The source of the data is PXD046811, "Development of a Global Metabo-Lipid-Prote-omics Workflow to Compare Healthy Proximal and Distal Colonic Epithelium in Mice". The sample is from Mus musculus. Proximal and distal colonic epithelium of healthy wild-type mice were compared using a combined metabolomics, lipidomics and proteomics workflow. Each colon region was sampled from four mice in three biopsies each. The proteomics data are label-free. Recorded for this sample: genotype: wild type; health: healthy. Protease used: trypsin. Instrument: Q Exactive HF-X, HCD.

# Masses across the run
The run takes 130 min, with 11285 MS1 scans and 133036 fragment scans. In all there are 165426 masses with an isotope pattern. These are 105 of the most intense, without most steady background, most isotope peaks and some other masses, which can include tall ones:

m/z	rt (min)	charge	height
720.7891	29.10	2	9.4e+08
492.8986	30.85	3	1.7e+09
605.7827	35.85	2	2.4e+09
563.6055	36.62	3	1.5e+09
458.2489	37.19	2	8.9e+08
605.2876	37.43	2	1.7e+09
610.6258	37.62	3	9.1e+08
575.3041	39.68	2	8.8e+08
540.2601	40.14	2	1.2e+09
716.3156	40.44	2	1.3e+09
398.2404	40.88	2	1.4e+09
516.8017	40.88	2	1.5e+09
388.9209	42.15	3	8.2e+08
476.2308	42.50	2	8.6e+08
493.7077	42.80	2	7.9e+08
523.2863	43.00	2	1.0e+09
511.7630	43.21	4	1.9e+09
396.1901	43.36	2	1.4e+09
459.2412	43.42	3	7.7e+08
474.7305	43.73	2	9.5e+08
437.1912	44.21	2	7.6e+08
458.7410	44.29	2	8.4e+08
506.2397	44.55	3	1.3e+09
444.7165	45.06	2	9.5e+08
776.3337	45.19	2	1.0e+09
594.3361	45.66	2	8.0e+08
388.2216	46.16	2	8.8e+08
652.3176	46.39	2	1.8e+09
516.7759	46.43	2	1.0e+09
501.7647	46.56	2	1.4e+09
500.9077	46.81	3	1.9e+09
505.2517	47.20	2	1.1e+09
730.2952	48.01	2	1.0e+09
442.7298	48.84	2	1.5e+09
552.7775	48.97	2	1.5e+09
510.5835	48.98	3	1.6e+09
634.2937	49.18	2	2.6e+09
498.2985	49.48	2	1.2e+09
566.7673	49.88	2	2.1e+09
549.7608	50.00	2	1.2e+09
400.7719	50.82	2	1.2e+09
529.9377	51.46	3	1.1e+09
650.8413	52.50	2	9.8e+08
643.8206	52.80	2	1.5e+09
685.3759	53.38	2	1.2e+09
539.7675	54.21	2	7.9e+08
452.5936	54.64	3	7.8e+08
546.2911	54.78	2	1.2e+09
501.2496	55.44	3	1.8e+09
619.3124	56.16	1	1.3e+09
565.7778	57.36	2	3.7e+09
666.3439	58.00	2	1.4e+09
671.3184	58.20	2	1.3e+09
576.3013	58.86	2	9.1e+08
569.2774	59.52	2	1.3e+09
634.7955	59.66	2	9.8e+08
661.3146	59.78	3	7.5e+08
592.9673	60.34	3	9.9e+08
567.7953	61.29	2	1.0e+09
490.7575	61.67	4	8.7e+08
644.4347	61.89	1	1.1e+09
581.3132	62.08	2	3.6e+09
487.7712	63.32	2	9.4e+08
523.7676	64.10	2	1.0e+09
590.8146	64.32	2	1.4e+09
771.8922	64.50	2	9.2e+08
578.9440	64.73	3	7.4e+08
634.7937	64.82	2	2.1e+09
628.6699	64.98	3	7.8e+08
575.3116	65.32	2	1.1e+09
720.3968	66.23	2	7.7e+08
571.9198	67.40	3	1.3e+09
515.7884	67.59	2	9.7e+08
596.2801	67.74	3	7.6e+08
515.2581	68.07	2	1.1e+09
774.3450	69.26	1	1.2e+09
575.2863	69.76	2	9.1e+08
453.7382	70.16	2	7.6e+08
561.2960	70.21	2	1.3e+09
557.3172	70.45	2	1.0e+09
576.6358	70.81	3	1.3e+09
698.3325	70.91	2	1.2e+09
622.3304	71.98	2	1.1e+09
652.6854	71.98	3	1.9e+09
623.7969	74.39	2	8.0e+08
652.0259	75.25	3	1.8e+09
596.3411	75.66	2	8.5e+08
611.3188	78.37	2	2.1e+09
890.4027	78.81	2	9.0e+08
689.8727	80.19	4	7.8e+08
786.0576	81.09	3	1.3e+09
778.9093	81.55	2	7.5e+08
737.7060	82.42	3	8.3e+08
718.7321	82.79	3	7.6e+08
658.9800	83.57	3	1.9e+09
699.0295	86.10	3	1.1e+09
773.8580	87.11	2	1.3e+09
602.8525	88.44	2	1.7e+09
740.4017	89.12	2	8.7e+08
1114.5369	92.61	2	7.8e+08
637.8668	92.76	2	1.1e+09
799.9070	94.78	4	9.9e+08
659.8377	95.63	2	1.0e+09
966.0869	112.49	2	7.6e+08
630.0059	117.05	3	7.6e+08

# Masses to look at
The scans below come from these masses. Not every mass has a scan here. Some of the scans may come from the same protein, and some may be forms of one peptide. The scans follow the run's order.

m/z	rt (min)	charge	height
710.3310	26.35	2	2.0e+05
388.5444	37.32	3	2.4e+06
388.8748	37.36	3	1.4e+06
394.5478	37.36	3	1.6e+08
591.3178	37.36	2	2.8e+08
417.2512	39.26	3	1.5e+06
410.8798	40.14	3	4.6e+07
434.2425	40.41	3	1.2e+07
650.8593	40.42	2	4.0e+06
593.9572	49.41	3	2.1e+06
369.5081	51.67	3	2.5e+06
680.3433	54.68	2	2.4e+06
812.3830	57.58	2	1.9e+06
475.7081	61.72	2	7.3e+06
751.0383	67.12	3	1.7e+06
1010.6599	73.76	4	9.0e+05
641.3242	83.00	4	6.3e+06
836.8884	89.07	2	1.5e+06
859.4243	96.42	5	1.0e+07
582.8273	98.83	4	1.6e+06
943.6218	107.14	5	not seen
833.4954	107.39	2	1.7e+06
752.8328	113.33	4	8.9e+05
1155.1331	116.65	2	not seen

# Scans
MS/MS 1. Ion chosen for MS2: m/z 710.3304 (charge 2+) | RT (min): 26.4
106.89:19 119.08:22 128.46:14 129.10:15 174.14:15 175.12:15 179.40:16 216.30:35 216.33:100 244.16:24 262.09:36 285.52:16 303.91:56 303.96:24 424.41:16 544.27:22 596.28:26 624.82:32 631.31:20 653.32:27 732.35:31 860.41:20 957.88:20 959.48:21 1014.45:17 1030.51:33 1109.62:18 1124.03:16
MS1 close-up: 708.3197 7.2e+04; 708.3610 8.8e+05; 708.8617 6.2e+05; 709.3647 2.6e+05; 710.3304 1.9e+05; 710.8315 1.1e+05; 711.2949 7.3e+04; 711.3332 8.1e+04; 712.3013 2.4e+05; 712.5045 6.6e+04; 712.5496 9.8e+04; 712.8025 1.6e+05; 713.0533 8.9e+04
Rank 1: TC[Carbamidomethyl]QAVQTSGDQPK (prob. 99%)
Protein: Alpha-(1,3)-fucosyltransferase 4 (Fut4, Q11127)
Assigned peaks:
b2: 262.09
y10: 1030.51
y7: 732.35
y2: 244.16
y5: 544.27
y9: 959.48
y6: 631.31
y8: 860.41
y1-H2O: 129.10

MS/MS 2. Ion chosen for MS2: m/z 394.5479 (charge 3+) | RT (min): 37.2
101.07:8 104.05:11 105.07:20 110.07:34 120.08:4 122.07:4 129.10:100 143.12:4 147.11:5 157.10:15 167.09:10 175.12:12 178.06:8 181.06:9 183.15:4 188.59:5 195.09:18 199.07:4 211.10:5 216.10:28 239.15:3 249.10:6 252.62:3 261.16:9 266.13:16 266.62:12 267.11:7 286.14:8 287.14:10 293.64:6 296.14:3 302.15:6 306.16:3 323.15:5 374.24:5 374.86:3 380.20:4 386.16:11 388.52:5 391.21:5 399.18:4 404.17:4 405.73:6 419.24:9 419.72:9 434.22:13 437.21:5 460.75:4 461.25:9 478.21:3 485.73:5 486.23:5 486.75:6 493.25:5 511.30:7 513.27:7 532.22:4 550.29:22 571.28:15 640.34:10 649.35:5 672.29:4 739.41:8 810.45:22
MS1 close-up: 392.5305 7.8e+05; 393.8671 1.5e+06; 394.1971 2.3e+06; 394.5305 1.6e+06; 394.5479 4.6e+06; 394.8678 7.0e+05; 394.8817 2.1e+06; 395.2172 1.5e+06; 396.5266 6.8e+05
Rank 1: GVSQAVEHINK (prob. 99%)
Protein: Alpha-enolase (Eno1, P17182)
Assigned peaks:
a2: 129.10
imm. H: 110.07
y7: 810.45
b2: 157.10
y5: 640.34
internal SQA: 287.14
b9^2: 461.25
y2: 261.16
y6: 739.41
imm. Q: 101.07
y4: 511.30
y9^2: 513.27
y7^2: 405.73
y1: 147.11
internal AVEH: 437.21
y3: 374.24
y8-H2O^2: 460.75
Probable co-eluting peptide: HEHQVMLMR (3+), giving y1 175.12, b2 267.11, y2 306.16, b3 404.17, y3 419.24, b4 532.22, y4 550.29, y5 649.35

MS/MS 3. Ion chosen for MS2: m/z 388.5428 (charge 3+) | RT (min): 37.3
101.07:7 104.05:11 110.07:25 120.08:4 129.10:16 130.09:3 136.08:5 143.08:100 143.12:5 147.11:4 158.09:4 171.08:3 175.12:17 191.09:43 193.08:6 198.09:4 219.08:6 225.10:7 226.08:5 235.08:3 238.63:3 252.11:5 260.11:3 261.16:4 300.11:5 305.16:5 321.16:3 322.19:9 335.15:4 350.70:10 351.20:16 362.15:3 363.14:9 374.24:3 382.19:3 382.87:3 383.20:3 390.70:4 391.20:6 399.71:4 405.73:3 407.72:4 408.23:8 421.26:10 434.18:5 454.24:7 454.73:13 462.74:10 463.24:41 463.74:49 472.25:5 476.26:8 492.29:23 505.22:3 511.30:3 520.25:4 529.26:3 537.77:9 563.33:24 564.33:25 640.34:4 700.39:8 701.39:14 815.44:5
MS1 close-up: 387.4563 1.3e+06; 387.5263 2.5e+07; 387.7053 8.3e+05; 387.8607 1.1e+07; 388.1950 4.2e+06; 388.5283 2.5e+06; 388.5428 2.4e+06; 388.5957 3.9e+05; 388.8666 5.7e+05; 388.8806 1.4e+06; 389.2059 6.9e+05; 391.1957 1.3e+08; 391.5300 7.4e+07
Rank 1: GVS[Dehydrated]QAVEHINK (prob. 35%)
Protein: Alpha-enolase (Eno1, P17182), if the peptide is right
Assigned peaks:
imm. H: 110.07
a2: 129.10
imm. Q: 101.07
y1: 147.11
y2: 261.16
y5: 640.34
y1-NH3: 130.09
y3: 374.24
precursor-NH3^3 iso1: 383.20
precursor-NH3^3: 382.87
y7^2: 405.73
y4: 511.30

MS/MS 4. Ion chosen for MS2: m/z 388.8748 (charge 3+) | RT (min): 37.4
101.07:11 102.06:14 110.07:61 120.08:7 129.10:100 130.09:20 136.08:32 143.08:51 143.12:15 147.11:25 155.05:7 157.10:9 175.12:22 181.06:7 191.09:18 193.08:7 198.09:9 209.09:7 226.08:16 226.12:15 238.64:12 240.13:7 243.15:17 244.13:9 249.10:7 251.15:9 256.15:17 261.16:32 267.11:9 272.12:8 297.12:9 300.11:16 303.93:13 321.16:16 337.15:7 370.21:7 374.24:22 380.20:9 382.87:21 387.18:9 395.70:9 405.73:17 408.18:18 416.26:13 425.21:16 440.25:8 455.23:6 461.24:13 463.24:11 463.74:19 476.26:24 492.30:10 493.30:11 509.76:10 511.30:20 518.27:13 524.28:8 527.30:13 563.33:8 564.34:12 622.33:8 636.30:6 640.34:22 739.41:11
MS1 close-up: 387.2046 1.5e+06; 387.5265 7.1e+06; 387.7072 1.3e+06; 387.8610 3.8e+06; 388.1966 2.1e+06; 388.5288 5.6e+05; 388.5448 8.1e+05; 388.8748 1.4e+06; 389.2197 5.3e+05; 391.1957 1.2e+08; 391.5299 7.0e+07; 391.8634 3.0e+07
Relative to scan 2, this peptide measures about 17.02 Da lighter. Shared peaks include scan 2's b2, y1, y2, y3, y4, y5, y6 and y7^2.
Rank 1: GVSQ[Ammonia-loss]AVEHINK (prob. 75%)
Protein: Alpha-enolase (Eno1, P17182), if the peptide is right
Assigned peaks:
a2: 129.10
imm. H: 110.07
y2: 261.16
y1: 147.11
y3: 374.24
y5: 640.34
precursor-H2O^3: 382.87
y4: 511.30
y1-NH3: 130.09
b5-H2O: 408.18
y2-H2O: 243.15
y4^2: 256.15
y7^2: 405.73
b3-H2O: 226.12
imm. E: 102.06
y8^2: 461.24
y6: 739.41
b10^2: 509.76
internal HI: 251.15
b3: 244.13
internal EH: 267.11
b2: 157.10
b8-H2O^2: 387.18
y5-H2O: 622.33
internal EH-H2O: 249.10
b4-H2O: 337.15
y6^2: 370.21
b7-H2O: 636.30

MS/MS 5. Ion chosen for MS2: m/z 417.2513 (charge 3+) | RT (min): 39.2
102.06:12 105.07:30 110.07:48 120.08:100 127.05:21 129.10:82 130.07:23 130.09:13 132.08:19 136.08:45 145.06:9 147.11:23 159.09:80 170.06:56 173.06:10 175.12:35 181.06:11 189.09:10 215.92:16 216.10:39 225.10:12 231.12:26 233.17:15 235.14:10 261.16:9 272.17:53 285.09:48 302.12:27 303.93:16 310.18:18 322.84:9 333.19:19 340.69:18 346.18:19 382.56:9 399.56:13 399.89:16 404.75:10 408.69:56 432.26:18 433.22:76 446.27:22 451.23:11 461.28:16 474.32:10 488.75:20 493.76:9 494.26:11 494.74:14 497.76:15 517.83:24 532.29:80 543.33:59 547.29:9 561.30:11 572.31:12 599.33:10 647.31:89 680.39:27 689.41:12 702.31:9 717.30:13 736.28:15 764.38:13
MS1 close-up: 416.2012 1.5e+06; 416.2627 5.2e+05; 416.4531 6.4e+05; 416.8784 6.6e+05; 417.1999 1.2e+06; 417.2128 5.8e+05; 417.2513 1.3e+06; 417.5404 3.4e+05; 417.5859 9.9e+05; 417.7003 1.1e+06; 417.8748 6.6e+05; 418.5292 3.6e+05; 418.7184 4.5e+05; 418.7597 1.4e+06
Rank 1: SQILKHPSLAR (prob. 99%)
Protein: Large ribosomal subunit protein mL37 (Mrpl37, Q921S7)
Assigned peaks:
y5: 543.33
y5^2: 272.17
imm. H: 110.07
b2: 216.10
y1: 175.12
y6: 680.39
y9^2: 517.83
y4: 446.27
y6^2: 340.69
y8^2: 461.28
b6-H2O: 689.41
y7^2: 404.75
Probable co-eluting peptide: WDVSGNR (2+), giving b2 302.12, y3 346.18, y4 433.22, y5 532.29, y6 647.31

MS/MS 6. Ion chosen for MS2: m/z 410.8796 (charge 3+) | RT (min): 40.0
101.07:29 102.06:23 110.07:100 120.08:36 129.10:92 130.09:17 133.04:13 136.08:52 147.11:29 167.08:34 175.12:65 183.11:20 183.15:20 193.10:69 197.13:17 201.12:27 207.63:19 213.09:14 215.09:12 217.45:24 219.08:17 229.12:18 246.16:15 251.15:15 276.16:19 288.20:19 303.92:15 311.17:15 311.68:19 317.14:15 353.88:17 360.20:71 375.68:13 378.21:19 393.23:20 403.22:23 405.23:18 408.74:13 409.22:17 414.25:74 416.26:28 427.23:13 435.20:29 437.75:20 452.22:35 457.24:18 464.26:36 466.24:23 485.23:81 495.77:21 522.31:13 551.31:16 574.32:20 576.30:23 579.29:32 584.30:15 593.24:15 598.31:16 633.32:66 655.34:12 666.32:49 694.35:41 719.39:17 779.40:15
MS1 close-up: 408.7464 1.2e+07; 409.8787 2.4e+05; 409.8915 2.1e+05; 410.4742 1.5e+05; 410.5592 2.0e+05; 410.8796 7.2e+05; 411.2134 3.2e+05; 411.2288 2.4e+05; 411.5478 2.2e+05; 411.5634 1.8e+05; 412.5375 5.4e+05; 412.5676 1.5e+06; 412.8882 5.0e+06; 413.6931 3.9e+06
Rank 1: C[Carbamidomethyl]RPALGC[Carbamidomethyl]QLR (prob. 99%)
Protein: Collagen alpha-4(VI) chain (Col6a4, A2AX52)
Assigned peaks:
b4: 485.23
y5: 633.32
y1: 175.12
imm. Q: 101.07
y3: 416.26
y4: 576.30
y2: 288.20
a4: 457.24
y7^2: 409.22
b5: 598.31
b2: 317.14
a1: 133.04
b6: 655.34
Probable co-eluting peptide: KGEHLSDAFAR (3+), giving y2 246.16, y3 393.23, b4 452.22, y4 464.26, y5 579.29, y6 666.32, y7 779.40

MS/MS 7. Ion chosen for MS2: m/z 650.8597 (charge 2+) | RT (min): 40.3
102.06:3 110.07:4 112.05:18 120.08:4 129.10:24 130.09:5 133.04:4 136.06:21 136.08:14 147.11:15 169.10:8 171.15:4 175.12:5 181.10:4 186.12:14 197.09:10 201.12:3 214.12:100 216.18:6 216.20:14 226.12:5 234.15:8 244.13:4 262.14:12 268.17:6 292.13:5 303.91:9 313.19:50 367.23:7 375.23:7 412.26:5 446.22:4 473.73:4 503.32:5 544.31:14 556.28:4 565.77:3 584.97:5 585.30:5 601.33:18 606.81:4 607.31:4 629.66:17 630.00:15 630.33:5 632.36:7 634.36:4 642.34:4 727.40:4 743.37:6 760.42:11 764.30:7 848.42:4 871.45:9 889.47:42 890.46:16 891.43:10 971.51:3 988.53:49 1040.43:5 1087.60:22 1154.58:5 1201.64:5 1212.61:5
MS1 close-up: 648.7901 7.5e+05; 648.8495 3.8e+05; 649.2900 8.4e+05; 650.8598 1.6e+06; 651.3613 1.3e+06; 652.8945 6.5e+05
Rank 1: VNVVEQEKIDK (prob. 99%)
Protein: Alpha-enolase (Eno1, P17182)
Assigned peaks:
b2: 214.12
b3: 313.19
y8: 988.53
y7: 889.47
y1-H2O: 129.10
y9: 1087.60
y10^2: 601.33
y1: 147.11
a2: 186.12
y9^2: 544.31
y2: 262.14
y6: 760.42
b2-NH3: 197.09
y7-H2O: 871.45
y5: 632.36
y3: 375.23
y4: 503.32
y1-NH3: 130.09
y10: 1201.64
b4: 412.26
y2-H2O: 244.13
precursor-NH3^2: 642.34
y8-NH3: 971.51
imm. E: 102.06

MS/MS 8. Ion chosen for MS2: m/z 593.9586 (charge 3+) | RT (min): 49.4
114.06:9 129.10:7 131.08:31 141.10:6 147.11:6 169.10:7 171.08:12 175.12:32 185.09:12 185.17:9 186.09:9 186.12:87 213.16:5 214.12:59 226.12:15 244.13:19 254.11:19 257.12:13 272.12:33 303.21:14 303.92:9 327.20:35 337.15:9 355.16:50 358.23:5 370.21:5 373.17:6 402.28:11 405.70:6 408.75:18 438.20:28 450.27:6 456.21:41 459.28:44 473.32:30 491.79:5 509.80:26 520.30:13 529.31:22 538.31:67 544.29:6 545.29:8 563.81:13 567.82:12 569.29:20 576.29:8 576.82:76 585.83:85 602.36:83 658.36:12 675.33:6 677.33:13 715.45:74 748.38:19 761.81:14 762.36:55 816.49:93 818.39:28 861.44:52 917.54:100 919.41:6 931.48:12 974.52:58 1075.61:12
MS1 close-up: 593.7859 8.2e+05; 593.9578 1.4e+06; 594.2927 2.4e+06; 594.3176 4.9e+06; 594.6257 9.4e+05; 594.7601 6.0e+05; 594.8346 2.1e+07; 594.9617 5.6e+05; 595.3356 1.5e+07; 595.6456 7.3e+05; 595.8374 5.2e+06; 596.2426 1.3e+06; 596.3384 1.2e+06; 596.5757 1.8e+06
Rank 1: RTSAQNC[Carbamidomethyl]TLATTWNR (prob. 90%)
Protein: Large ribosomal subunit protein mL37 (Mrpl37, Q921S7)
Assigned peaks:
y1: 175.12
y6: 748.38
y5: 677.33
y4: 576.29
b5: 544.29
b8: 919.41
Probable co-eluting peptide: GGAALC[Carbamidomethyl]LNAQGR (2+), giving b3 186.09, b4 257.12, b5 370.21, y7 818.39, y8 931.48

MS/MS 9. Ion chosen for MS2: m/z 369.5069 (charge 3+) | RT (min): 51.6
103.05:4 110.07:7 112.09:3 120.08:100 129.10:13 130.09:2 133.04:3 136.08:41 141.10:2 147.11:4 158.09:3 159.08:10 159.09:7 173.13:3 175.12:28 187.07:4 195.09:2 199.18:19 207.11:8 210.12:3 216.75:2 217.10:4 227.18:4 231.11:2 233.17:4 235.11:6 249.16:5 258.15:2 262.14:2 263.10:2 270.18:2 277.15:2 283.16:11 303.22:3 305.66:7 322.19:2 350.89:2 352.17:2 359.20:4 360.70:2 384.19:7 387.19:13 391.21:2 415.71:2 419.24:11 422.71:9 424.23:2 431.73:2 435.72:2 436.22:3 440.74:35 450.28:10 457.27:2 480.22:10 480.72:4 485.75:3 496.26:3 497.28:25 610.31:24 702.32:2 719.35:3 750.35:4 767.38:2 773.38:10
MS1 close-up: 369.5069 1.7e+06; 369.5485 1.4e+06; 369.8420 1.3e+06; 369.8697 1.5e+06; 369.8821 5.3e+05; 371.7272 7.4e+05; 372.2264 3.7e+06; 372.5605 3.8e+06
Rank 1: FDAYC[Carbamidomethyl]FKR (prob. 99%)
Protein: a variant or close relative of Versican core protein (Vcan, Q62059)
Assigned peaks:
imm. F: 120.08
imm. Y: 136.08
y1: 175.12
y4: 610.31
y5^2: 387.19
y5: 773.38
y3: 450.28
internal DA-CO: 159.08
y7^2: 480.22
y6^2: 422.71
y4^2: 305.66
a2: 235.11
internal DA: 187.07
imm. C(cam): 133.04
y2: 303.22
y1-NH3: 158.09
imm. R-NH3: 112.09
b2: 263.10

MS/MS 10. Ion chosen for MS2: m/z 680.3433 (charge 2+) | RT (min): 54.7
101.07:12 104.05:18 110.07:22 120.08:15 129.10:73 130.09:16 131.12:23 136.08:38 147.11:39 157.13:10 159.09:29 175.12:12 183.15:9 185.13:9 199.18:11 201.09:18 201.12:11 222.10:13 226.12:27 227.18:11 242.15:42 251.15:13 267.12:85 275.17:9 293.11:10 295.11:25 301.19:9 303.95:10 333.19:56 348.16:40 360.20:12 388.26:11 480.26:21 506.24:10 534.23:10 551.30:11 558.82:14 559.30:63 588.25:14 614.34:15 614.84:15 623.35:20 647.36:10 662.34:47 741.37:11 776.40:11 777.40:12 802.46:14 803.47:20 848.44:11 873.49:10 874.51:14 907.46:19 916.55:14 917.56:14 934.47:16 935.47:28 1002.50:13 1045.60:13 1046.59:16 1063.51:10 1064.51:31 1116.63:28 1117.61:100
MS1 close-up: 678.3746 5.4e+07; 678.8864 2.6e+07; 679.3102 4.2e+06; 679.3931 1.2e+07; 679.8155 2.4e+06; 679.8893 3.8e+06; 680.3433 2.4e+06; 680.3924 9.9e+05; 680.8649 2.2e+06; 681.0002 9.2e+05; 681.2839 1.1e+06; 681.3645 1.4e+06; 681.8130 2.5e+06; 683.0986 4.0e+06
Rank 1: no peptide assigned

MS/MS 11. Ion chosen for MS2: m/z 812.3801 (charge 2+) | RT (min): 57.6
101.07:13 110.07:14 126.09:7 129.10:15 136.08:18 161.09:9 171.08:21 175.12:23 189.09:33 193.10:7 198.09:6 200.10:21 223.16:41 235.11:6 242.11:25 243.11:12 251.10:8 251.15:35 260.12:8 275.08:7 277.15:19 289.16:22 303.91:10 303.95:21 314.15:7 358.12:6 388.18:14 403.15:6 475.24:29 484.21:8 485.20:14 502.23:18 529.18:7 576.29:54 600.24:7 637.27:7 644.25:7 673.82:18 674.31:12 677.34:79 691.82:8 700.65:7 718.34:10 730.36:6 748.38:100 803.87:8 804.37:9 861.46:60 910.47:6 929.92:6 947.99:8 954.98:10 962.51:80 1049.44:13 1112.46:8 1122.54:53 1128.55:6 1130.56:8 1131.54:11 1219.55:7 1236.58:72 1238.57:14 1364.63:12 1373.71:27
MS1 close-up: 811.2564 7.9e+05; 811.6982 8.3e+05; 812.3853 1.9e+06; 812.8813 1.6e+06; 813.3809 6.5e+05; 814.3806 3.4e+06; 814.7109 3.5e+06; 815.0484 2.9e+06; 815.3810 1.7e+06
Against scan 8, the neutral mass is about 156.11 Da lighter. Shared peaks include scan 8's y1, y4, y5 and y6. Shifted by that mass: that scan's b5 to 388.18 (b4 here).
Rank 1: TSAQNC[Carbamidomethyl]TLATTWNR (prob. 99%)
Protein: Large ribosomal subunit protein mL37 (Mrpl37, Q921S7)
Assigned peaks:
y6: 748.38
y8: 962.51
y5: 677.34
y10: 1236.58
y7: 861.46
y4: 576.29
y9: 1122.54
b2: 189.09
y3: 475.24
b3-H2O: 242.11
y1: 175.12
y2: 289.16
internal AQ: 200.10
b2-H2O: 171.08
y11-H2O^2: 673.82
b5: 502.23
b5-NH3: 485.20
b4: 388.18
imm. Q: 101.07
internal QN: 243.11
y11: 1364.63
y11-NH3^2: 674.31
y12^2: 718.34
a2: 161.09
precursor-NH3^2 iso1: 804.37
precursor-NH3^2: 803.87
b5-H2O: 484.21
b3: 260.12
y10-NH3: 1219.55
b6-H2O: 644.25
internal AQN: 314.15
internal NC[Carbamidomethyl]: 275.08
y6-H2O: 730.36

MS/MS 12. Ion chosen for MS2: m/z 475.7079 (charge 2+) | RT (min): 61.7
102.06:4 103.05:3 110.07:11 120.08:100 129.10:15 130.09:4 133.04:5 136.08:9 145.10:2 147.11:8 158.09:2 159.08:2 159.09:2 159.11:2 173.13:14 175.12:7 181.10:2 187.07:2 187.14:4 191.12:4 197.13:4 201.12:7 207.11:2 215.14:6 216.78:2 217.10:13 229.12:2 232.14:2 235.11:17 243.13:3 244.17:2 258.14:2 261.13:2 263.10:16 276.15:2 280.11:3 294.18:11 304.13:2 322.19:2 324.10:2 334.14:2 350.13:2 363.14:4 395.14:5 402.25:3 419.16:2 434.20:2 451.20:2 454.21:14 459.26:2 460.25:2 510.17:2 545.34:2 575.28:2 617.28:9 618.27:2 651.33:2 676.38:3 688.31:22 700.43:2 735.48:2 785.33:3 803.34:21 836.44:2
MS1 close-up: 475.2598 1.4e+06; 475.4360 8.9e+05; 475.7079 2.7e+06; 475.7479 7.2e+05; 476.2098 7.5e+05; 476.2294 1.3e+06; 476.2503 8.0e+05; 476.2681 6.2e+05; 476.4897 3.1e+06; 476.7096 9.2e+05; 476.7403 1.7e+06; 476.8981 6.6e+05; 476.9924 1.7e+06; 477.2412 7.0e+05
Relative to scan 9, the neutral mass is about 156.10 Da lighter. Recurring here: scan 9's b2. Shifted by that mass: scan 9's y2 to 147.11 (y1 here), y3 to 294.18 (y2 here), y4 to 454.21 (y3 here), y5 to 617.28 (y4 here).
Rank 1: FDAYC[Carbamidomethyl]FK (prob. 99%)
Protein: Versican core protein (Vcan, Q62059)
Assigned peaks:
imm. F: 120.08
y5: 688.31
y6: 803.34
a2: 235.11
b2: 263.10
y1-H2O: 129.10
y3: 454.21
y2: 294.18
imm. Y: 136.08
y4: 617.28
y1: 147.11
internal AYC[Carbamidomethyl]: 395.14
imm. C(cam): 133.04
y1-NH3: 130.09
y6-H2O: 785.33
internal DAY: 350.13
internal YC[Carbamidomethyl]: 324.10
internal DA: 187.07
internal DA-CO: 159.08
b3: 334.14
internal DAYC[Carbamidomethyl]: 510.17

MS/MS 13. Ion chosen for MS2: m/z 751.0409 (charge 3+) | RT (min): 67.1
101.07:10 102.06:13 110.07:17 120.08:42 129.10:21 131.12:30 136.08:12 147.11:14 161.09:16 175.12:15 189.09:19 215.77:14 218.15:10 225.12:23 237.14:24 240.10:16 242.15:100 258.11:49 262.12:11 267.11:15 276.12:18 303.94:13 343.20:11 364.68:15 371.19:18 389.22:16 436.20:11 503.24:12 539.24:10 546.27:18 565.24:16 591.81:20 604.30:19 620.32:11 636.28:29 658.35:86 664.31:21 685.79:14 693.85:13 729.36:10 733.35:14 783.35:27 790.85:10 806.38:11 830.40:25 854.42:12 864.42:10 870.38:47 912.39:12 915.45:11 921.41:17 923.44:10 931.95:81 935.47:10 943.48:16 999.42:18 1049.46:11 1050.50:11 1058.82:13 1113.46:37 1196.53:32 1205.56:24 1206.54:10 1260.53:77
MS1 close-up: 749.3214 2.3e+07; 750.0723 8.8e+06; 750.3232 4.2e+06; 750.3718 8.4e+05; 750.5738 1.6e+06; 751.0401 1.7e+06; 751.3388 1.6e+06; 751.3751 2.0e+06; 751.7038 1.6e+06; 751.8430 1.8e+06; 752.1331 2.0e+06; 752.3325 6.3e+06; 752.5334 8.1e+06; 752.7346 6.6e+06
Rank 1: TSSLPENQHSNILGDPGESLR (prob. 90%)
Protein: Proline-rich protein 15 (Prr15, Q9D1T5)
Assigned peaks:
y6: 658.35
y17^2: 931.95
b3-H2O: 258.11
y8: 830.40
b2: 189.09
b4-H2O: 371.19
b3: 276.12
imm. H: 110.07
a2: 161.09
y9: 943.48
y1: 175.12
imm. E: 102.06
y12-H2O^2: 620.32
y17-NH3^2: 923.44
imm. Q: 101.07

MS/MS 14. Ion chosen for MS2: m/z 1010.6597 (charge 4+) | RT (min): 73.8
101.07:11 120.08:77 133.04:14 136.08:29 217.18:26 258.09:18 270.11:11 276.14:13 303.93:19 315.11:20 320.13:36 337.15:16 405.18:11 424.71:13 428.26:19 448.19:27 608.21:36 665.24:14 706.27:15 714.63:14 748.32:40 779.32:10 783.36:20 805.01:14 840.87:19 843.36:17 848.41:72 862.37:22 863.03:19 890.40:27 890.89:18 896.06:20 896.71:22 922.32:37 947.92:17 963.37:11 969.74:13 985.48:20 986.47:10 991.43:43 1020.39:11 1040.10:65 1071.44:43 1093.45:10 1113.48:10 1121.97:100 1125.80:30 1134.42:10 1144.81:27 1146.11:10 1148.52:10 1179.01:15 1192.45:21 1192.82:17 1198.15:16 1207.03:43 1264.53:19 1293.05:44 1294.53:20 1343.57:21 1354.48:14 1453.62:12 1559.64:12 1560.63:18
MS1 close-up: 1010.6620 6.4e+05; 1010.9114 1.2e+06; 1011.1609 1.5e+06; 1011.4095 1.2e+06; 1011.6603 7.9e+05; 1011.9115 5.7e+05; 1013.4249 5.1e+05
Rank 1: DGFQC[Carbamidomethyl]GPC[Carbamidomethyl]PDGYTGN[Deamidated]GITC[Carbamidomethyl]SDVDEC[Carbamidomethyl]KYHPC[Carbamidomethyl]YPGVR (prob. 98%)
Protein: Thrombospondin-4 (Thbs4, Q9Z1T2)
Assigned peaks:
y18^2: 1121.97
imm. F: 120.08
y7: 848.41
y27^3: 1040.10
y22^2: 1293.05
y16^2: 991.43
y17^2: 1071.44
y20^2: 1207.03
y18^3: 748.32
b8: 922.32
b5: 608.21
b3: 320.13
y29^3: 1125.80
imm. Y: 136.08
b4: 448.19
y14^2: 890.40
y30^3: 1144.81
y22^3: 862.37
y23^2: 1343.57
y8: 985.48
y12^2: 783.36
internal C[Carbamidomethyl]GP: 315.11
y23^3: 896.06
y13^2: 840.87
y4: 428.26
y21^2: 1264.53
internal PC[Carbamidomethyl]: 258.09
y15^2: 947.92
y21^3: 843.36
y31^3: 1198.15
b6: 665.24
imm. C(cam): 133.04
b12: 1354.48
y20^3: 805.01
y17^3: 714.63
internal FQ: 276.14
y7^2: 424.71
y25^2: 1453.62
y27^2: 1559.64
internal PDG: 270.11
imm. Q: 101.07
y9: 1148.52
b10: 1134.42
y28^3: 1093.45
y18-NH3^2: 1113.48

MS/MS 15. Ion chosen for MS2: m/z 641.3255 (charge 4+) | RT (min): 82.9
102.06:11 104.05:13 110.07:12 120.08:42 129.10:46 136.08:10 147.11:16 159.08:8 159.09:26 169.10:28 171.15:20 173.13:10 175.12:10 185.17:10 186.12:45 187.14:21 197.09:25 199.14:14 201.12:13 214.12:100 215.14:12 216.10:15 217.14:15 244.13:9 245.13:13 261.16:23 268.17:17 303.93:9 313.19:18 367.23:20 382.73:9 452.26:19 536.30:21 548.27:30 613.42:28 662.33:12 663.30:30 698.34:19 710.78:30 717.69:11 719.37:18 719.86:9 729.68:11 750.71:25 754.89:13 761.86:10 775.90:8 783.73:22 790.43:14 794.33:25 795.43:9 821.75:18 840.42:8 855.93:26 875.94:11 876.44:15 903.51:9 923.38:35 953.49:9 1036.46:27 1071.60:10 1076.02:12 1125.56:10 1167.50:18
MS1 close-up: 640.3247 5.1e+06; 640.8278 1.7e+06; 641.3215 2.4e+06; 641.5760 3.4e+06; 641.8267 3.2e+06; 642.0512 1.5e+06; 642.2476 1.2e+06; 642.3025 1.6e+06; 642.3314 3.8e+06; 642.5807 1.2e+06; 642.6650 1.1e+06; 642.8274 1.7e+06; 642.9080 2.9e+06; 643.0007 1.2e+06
Compared with scan 7, this peptide measures about 1261.57 Da heavier. The peaks in common include scan 7's b2, b3 and y1.
Rank 1: VNVVEQEKIDKLMIEMDGTENK (prob. 99%)
Protein: Alpha-enolase (Eno1, P17182)
Assigned peaks:
b2: 214.12
y1-H2O: 129.10
a2: 186.12
y8: 923.38
y5: 548.27
y6: 663.30
y9: 1036.46
y7: 794.33
b2-NH3: 197.09
y19^3: 750.71
y2: 261.16
y20^3: 783.73
internal VV-CO: 171.15
b3: 313.19
y10: 1167.50
y21^3: 821.75
y1: 147.11
internal LM-CO: 217.14
internal VV: 199.14
imm. M: 104.05
internal LM: 245.13
y18^2: 1076.02
imm. E: 102.06
y18^3: 717.69
y19^2: 1125.56
y2-NH3: 244.13
internal GT: 159.08

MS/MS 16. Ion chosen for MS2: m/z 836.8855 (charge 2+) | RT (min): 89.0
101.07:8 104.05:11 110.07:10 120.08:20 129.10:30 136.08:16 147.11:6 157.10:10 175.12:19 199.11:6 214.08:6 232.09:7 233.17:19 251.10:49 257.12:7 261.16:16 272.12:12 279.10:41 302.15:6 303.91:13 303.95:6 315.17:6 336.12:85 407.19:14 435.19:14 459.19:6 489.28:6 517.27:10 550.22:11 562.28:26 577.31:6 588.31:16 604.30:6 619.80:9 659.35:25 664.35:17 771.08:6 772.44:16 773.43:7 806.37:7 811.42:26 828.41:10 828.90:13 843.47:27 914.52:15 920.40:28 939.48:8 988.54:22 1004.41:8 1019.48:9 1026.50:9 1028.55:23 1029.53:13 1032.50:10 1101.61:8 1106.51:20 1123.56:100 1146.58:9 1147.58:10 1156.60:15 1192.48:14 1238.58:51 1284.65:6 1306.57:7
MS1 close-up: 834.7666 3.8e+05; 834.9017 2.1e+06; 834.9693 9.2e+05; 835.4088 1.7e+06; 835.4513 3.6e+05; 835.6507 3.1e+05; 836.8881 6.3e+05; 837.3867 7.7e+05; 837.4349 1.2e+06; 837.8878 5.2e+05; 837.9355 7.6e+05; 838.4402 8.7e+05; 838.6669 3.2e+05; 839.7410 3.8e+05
Rank 1: DYGVDPSQFSGTLMR (prob. 99%)
Protein: Protein phosphatase PTC7 homolog (Pptc7, Q6NVE9)
Assigned peaks:
y10: 1123.56
b3: 336.12
y11: 1238.58
a2: 251.10
b2: 279.10
internal GV-CO: 129.10
y10^2: 562.28
y7: 811.42
imm. F: 120.08
y1: 175.12
y6: 664.35
imm. Y: 136.08
a4: 407.19
b4: 435.19
internal GVD: 272.12
imm. M: 104.05
b5: 550.22
internal GV: 157.10
y11^2: 619.80
y9: 1026.50
y8: 939.48
imm. Q: 101.07
y5: 577.31

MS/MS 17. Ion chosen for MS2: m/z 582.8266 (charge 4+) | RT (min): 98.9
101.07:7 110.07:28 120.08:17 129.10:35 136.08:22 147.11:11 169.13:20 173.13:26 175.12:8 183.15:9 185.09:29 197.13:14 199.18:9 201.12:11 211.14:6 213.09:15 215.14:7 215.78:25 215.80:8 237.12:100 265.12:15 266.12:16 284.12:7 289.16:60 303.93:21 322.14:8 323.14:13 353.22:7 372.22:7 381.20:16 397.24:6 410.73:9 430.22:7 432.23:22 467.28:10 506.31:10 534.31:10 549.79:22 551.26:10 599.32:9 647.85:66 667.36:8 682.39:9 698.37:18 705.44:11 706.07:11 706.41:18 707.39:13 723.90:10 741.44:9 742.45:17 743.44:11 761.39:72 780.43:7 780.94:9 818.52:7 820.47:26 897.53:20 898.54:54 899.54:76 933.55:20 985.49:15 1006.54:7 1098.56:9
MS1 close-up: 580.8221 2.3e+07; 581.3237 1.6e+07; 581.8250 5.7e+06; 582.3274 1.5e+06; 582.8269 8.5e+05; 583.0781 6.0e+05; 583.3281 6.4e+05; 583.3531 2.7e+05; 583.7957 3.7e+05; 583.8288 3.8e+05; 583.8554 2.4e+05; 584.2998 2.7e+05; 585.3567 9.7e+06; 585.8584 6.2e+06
Rank 1: DPAGRPLLLTPVLSHPIFDNR (prob. 99%)
Protein: Transcription factor p65 (Rela, Q04207)
Assigned peaks:
y6: 761.39
y11^2: 647.85
y2: 289.16
a2: 185.09
imm. H: 110.07
b8: 820.47
internal LS-CO: 173.13
y9^2: 549.79
y11^3: 432.23
internal PV-CO: 169.13
b9: 933.55
y19^3 iso1: 706.41
y12^2: 698.37
imm. F: 120.08
y6^2: 381.20
b2: 213.09
y8: 985.49
internal PV: 197.13
b7: 707.39
internal LS: 201.12
y19^3: 706.07
b9^2: 467.28
y4: 551.26
internal PVLSH: 534.31
y18^3: 682.39
internal PL-CO: 183.15
b8^2: 410.73
y9: 1098.56
y10^2: 599.32
y1: 175.12
internal LT: 215.14
b3: 284.12
internal PVLS: 397.24
internal PL: 211.14

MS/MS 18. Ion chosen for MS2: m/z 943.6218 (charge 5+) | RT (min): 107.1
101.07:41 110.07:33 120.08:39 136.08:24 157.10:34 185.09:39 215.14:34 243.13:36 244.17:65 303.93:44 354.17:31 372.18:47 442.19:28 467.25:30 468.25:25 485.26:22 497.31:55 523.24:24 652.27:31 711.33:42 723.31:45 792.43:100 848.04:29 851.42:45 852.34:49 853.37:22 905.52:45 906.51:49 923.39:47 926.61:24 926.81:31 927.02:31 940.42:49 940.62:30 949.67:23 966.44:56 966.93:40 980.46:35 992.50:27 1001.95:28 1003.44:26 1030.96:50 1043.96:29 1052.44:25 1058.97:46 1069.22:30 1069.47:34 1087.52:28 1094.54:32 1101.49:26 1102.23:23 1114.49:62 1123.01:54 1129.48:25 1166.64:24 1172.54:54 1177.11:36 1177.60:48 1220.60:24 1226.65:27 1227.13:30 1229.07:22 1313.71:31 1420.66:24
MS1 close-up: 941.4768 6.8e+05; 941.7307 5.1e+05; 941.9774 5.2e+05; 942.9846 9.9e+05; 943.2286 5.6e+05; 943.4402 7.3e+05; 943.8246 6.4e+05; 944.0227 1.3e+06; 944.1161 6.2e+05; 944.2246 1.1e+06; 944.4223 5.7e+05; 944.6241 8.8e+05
Rank 1: SPQETYDVYC[Carbamidomethyl]YVDHLDGDVFHITAPSKFTFEEAEAEC[Carbamidomethyl]TSR (prob. 90%)
Protein: Versican core protein (Vcan, Q62059)
Assigned peaks:
y18^2: 1030.96
y7: 852.34
y8: 923.39
y6: 723.31
imm. Q: 101.07
imm. F: 120.08
b2: 185.09
y17^2: 980.46
a2: 157.10
imm. H: 110.07
y5: 652.27
b4: 442.19
y19^2: 1087.52
y9: 1052.44
y4: 523.24
imm. Y: 136.08

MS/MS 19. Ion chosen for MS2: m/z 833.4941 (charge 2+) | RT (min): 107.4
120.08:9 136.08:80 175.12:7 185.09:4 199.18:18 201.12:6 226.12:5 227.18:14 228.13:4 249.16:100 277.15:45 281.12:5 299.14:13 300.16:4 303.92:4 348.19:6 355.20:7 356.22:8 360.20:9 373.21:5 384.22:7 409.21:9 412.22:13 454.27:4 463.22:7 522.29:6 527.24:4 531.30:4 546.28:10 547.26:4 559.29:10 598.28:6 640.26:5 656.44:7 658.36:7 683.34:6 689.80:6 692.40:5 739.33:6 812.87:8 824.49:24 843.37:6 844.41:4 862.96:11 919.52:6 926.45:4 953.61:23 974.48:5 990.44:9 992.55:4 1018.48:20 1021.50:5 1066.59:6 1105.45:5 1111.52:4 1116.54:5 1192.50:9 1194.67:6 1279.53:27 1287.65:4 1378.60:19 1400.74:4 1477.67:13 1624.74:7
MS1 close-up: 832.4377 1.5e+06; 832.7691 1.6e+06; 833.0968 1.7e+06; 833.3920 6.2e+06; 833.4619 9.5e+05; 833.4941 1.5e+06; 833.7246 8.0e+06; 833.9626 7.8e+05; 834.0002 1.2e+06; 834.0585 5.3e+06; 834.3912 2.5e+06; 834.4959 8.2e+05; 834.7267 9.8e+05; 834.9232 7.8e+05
Rank 1: QPLSSSLPSLPSVLLK (prob. 60%)
Protein: Collagen alpha-4(VI) chain (Col6a4, A2AX52), if the peptide is right
Assigned peaks:
precursor-H2O^2: 824.49
y9: 953.61
b4-NH3: 409.21
y6: 656.44
b2: 226.12
b10-H2O: 992.55
Probable co-eluting peptide: YLADPSNLFVVSSDFC[Carbamidomethyl]HWGQR (3+), giving y1 175.12, b2 277.15, b3 348.19, y3 360.20, b4 463.22, y4 546.28, y5 683.34, y6 843.37, y7 990.44, b9 1021.50, y9 1192.50, y10 1279.53, y11 1378.60, y12 1477.67, y13 1624.74

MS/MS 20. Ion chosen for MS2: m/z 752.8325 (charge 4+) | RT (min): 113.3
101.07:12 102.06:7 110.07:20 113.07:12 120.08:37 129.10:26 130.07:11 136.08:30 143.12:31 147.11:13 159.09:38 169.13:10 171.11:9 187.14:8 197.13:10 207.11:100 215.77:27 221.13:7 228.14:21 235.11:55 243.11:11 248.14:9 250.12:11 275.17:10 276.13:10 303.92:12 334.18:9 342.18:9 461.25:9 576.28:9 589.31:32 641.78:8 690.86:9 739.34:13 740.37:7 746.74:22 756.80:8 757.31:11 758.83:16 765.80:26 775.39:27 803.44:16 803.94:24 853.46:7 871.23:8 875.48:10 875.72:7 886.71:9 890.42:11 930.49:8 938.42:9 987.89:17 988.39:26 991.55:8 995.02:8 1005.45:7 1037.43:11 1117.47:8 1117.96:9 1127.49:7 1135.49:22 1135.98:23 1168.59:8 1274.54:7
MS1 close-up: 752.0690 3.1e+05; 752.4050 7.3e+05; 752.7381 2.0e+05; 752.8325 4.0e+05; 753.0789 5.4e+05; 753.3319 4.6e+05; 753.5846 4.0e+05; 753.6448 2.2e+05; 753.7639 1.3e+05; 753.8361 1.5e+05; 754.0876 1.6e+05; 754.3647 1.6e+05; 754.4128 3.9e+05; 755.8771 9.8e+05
Rank 1: SFVQNYPVVSIEDPFDQDDWGAWQK + a calcium ion in place of two protons (+37.947 Da) (site open) (prob. 90%)
Protein: Alpha-enolase (Eno1, P17182)
Assigned peaks:
a2: 207.11
b2: 235.11
imm. W: 159.09
imm. F: 120.08
y5: 589.31
imm. Y: 136.08
y6: 775.39
y1-H2O: 129.10
y16^2 iso1: 988.39
y19^2: 1135.49
internal VQ: 228.14
y16^2: 987.89
y1: 147.11
b6: 739.34
imm. Q: 101.07
y7: 890.42
y17^2: 1037.43
internal QN: 243.11
internal PV: 197.13
internal PV-CO: 169.13
y2: 275.17
y3: 461.25
b3: 334.18
internal VQN: 342.18
b5: 576.28
y8: 1005.45

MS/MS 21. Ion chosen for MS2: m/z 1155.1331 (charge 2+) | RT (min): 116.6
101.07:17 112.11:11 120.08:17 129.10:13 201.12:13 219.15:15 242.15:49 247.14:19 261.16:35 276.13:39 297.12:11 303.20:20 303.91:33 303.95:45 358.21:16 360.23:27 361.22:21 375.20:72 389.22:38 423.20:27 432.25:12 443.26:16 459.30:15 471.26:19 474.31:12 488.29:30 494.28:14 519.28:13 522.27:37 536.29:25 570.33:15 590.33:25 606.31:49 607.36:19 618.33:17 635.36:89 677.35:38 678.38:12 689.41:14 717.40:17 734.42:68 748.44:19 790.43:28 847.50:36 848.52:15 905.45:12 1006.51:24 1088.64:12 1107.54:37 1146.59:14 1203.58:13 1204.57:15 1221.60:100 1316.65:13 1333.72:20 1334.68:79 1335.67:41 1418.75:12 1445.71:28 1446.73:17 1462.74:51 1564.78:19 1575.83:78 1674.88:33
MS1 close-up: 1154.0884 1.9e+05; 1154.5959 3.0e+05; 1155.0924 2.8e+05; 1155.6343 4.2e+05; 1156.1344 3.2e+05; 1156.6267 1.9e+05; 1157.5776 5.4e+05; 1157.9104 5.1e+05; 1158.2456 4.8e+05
Rank 1: VFQFLVLQLNTTDLASSEGVK (prob. 90%)
Protein: Large ribosomal subunit protein mL37 (Mrpl37, Q921S7)
Assigned peaks:
y12: 1221.60
b5: 635.36
y13: 1334.68
y15: 1575.83
b3: 375.20
b6: 734.42
y14: 1462.74
y6: 606.31
internal LQ: 242.15
internal FQ: 276.13
y7: 677.35
internal QFL: 389.22
y11: 1107.54
b4: 522.27
b7: 847.50
internal FL: 261.16
y16: 1674.88
internal QFLV: 488.29
y8: 790.43
y14-NH3: 1445.71
internal FQF: 423.20
internal FLV: 360.23
internal FQFL: 536.29
y10: 1006.51
y3: 303.20
a5: 607.36
b2: 247.14
b6-NH3: 717.40
imm. F: 120.08
imm. Q: 101.07
b5-NH3: 618.33
y12-NH3: 1204.57
a2: 219.15
y13-H2O: 1316.65
y1-H2O: 129.10
y5: 519.28
y12-H2O: 1203.58
y4: 432.25
y9: 905.45
b9: 1088.64

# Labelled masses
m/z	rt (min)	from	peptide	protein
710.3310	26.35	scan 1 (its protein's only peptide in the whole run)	TC[Carbamidomethyl]QAVQTSGDQPK	Fut4 (rests on one peptide)
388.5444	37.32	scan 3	GVS[Dehydrated]QAVEHINK (only a guess)	Eno1, if the peptide is right
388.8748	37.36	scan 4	GVSQ[Ammonia-loss]AVEHINK (uncertain)	Eno1, if the peptide is right
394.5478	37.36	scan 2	GVSQAVEHINK	Eno1
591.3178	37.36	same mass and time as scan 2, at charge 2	GVSQAVEHINK	Eno1
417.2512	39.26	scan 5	SQILKHPSLAR	Mrpl37
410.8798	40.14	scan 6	C[Carbamidomethyl]RPALGC[Carbamidomethyl]QLR	Col6a4
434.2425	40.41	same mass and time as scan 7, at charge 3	VNVVEQEKIDK	Eno1
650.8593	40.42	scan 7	VNVVEQEKIDK	Eno1
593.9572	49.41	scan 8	RTSAQNC[Carbamidomethyl]TLATTWNR	Mrpl37
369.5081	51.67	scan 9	FDAYC[Carbamidomethyl]FKR	a variant or close relative of Vcan
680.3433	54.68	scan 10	unknown	-
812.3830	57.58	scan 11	TSAQNC[Carbamidomethyl]TLATTWNR	Mrpl37
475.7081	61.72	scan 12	FDAYC[Carbamidomethyl]FK	Vcan
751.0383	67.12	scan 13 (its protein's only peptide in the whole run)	TSSLPENQHSNILGDPGESLR	Prr15 (rests on one peptide)
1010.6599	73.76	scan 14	DGFQC[Carbamidomethyl]GPC[Carbamidomethyl]PDGYTGN[Deamidated]GITC[Carbamidomethyl]SDVDEC[Carbamidomethyl]KYHPC[Carbamidomethyl]YPGVR	Thbs4
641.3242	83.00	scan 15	VNVVEQEKIDKLMIEMDGTENK	Eno1
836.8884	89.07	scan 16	DYGVDPSQFSGTLMR	Pptc7
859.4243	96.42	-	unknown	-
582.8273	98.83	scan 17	DPAGRPLLLTPVLSHPIFDNR	Rela
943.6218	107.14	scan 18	SPQETYDVYC[Carbamidomethyl]YVDHLDGDVFHITAPSKFTFEEAEAEC[Carbamidomethyl]TSR	Vcan
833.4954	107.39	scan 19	QPLSSSLPSLPSVLLK (uncertain)	Col6a4, if the peptide is right
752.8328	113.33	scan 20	SFVQNYPVVSIEDPFDQDDWGAWQK plus a calcium ion in place of two protons (+37.947 Da), site not determined	Eno1
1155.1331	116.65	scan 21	VFQFLVLQLNTTDLASSEGVK	Mrpl37

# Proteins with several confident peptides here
- Scans 2, 7, 15 and 20: 4 peptides of Alpha-enolase (Eno1, P17182). These scans cover residues 61-71, 82-103 and 282-306 of its 434 residues. Scans 3 and 4 may belong here too.
- Scans 5, 8, 11 and 21: 4 peptides of Large ribosomal subunit protein mL37 (Mrpl37, Q921S7). These scans cover residues 190-215 and 351-371 of its 423 residues.
- Scans 9, 12 and 18: 3 peptides of Versican core protein (Vcan, Q62059) or of its close relatives.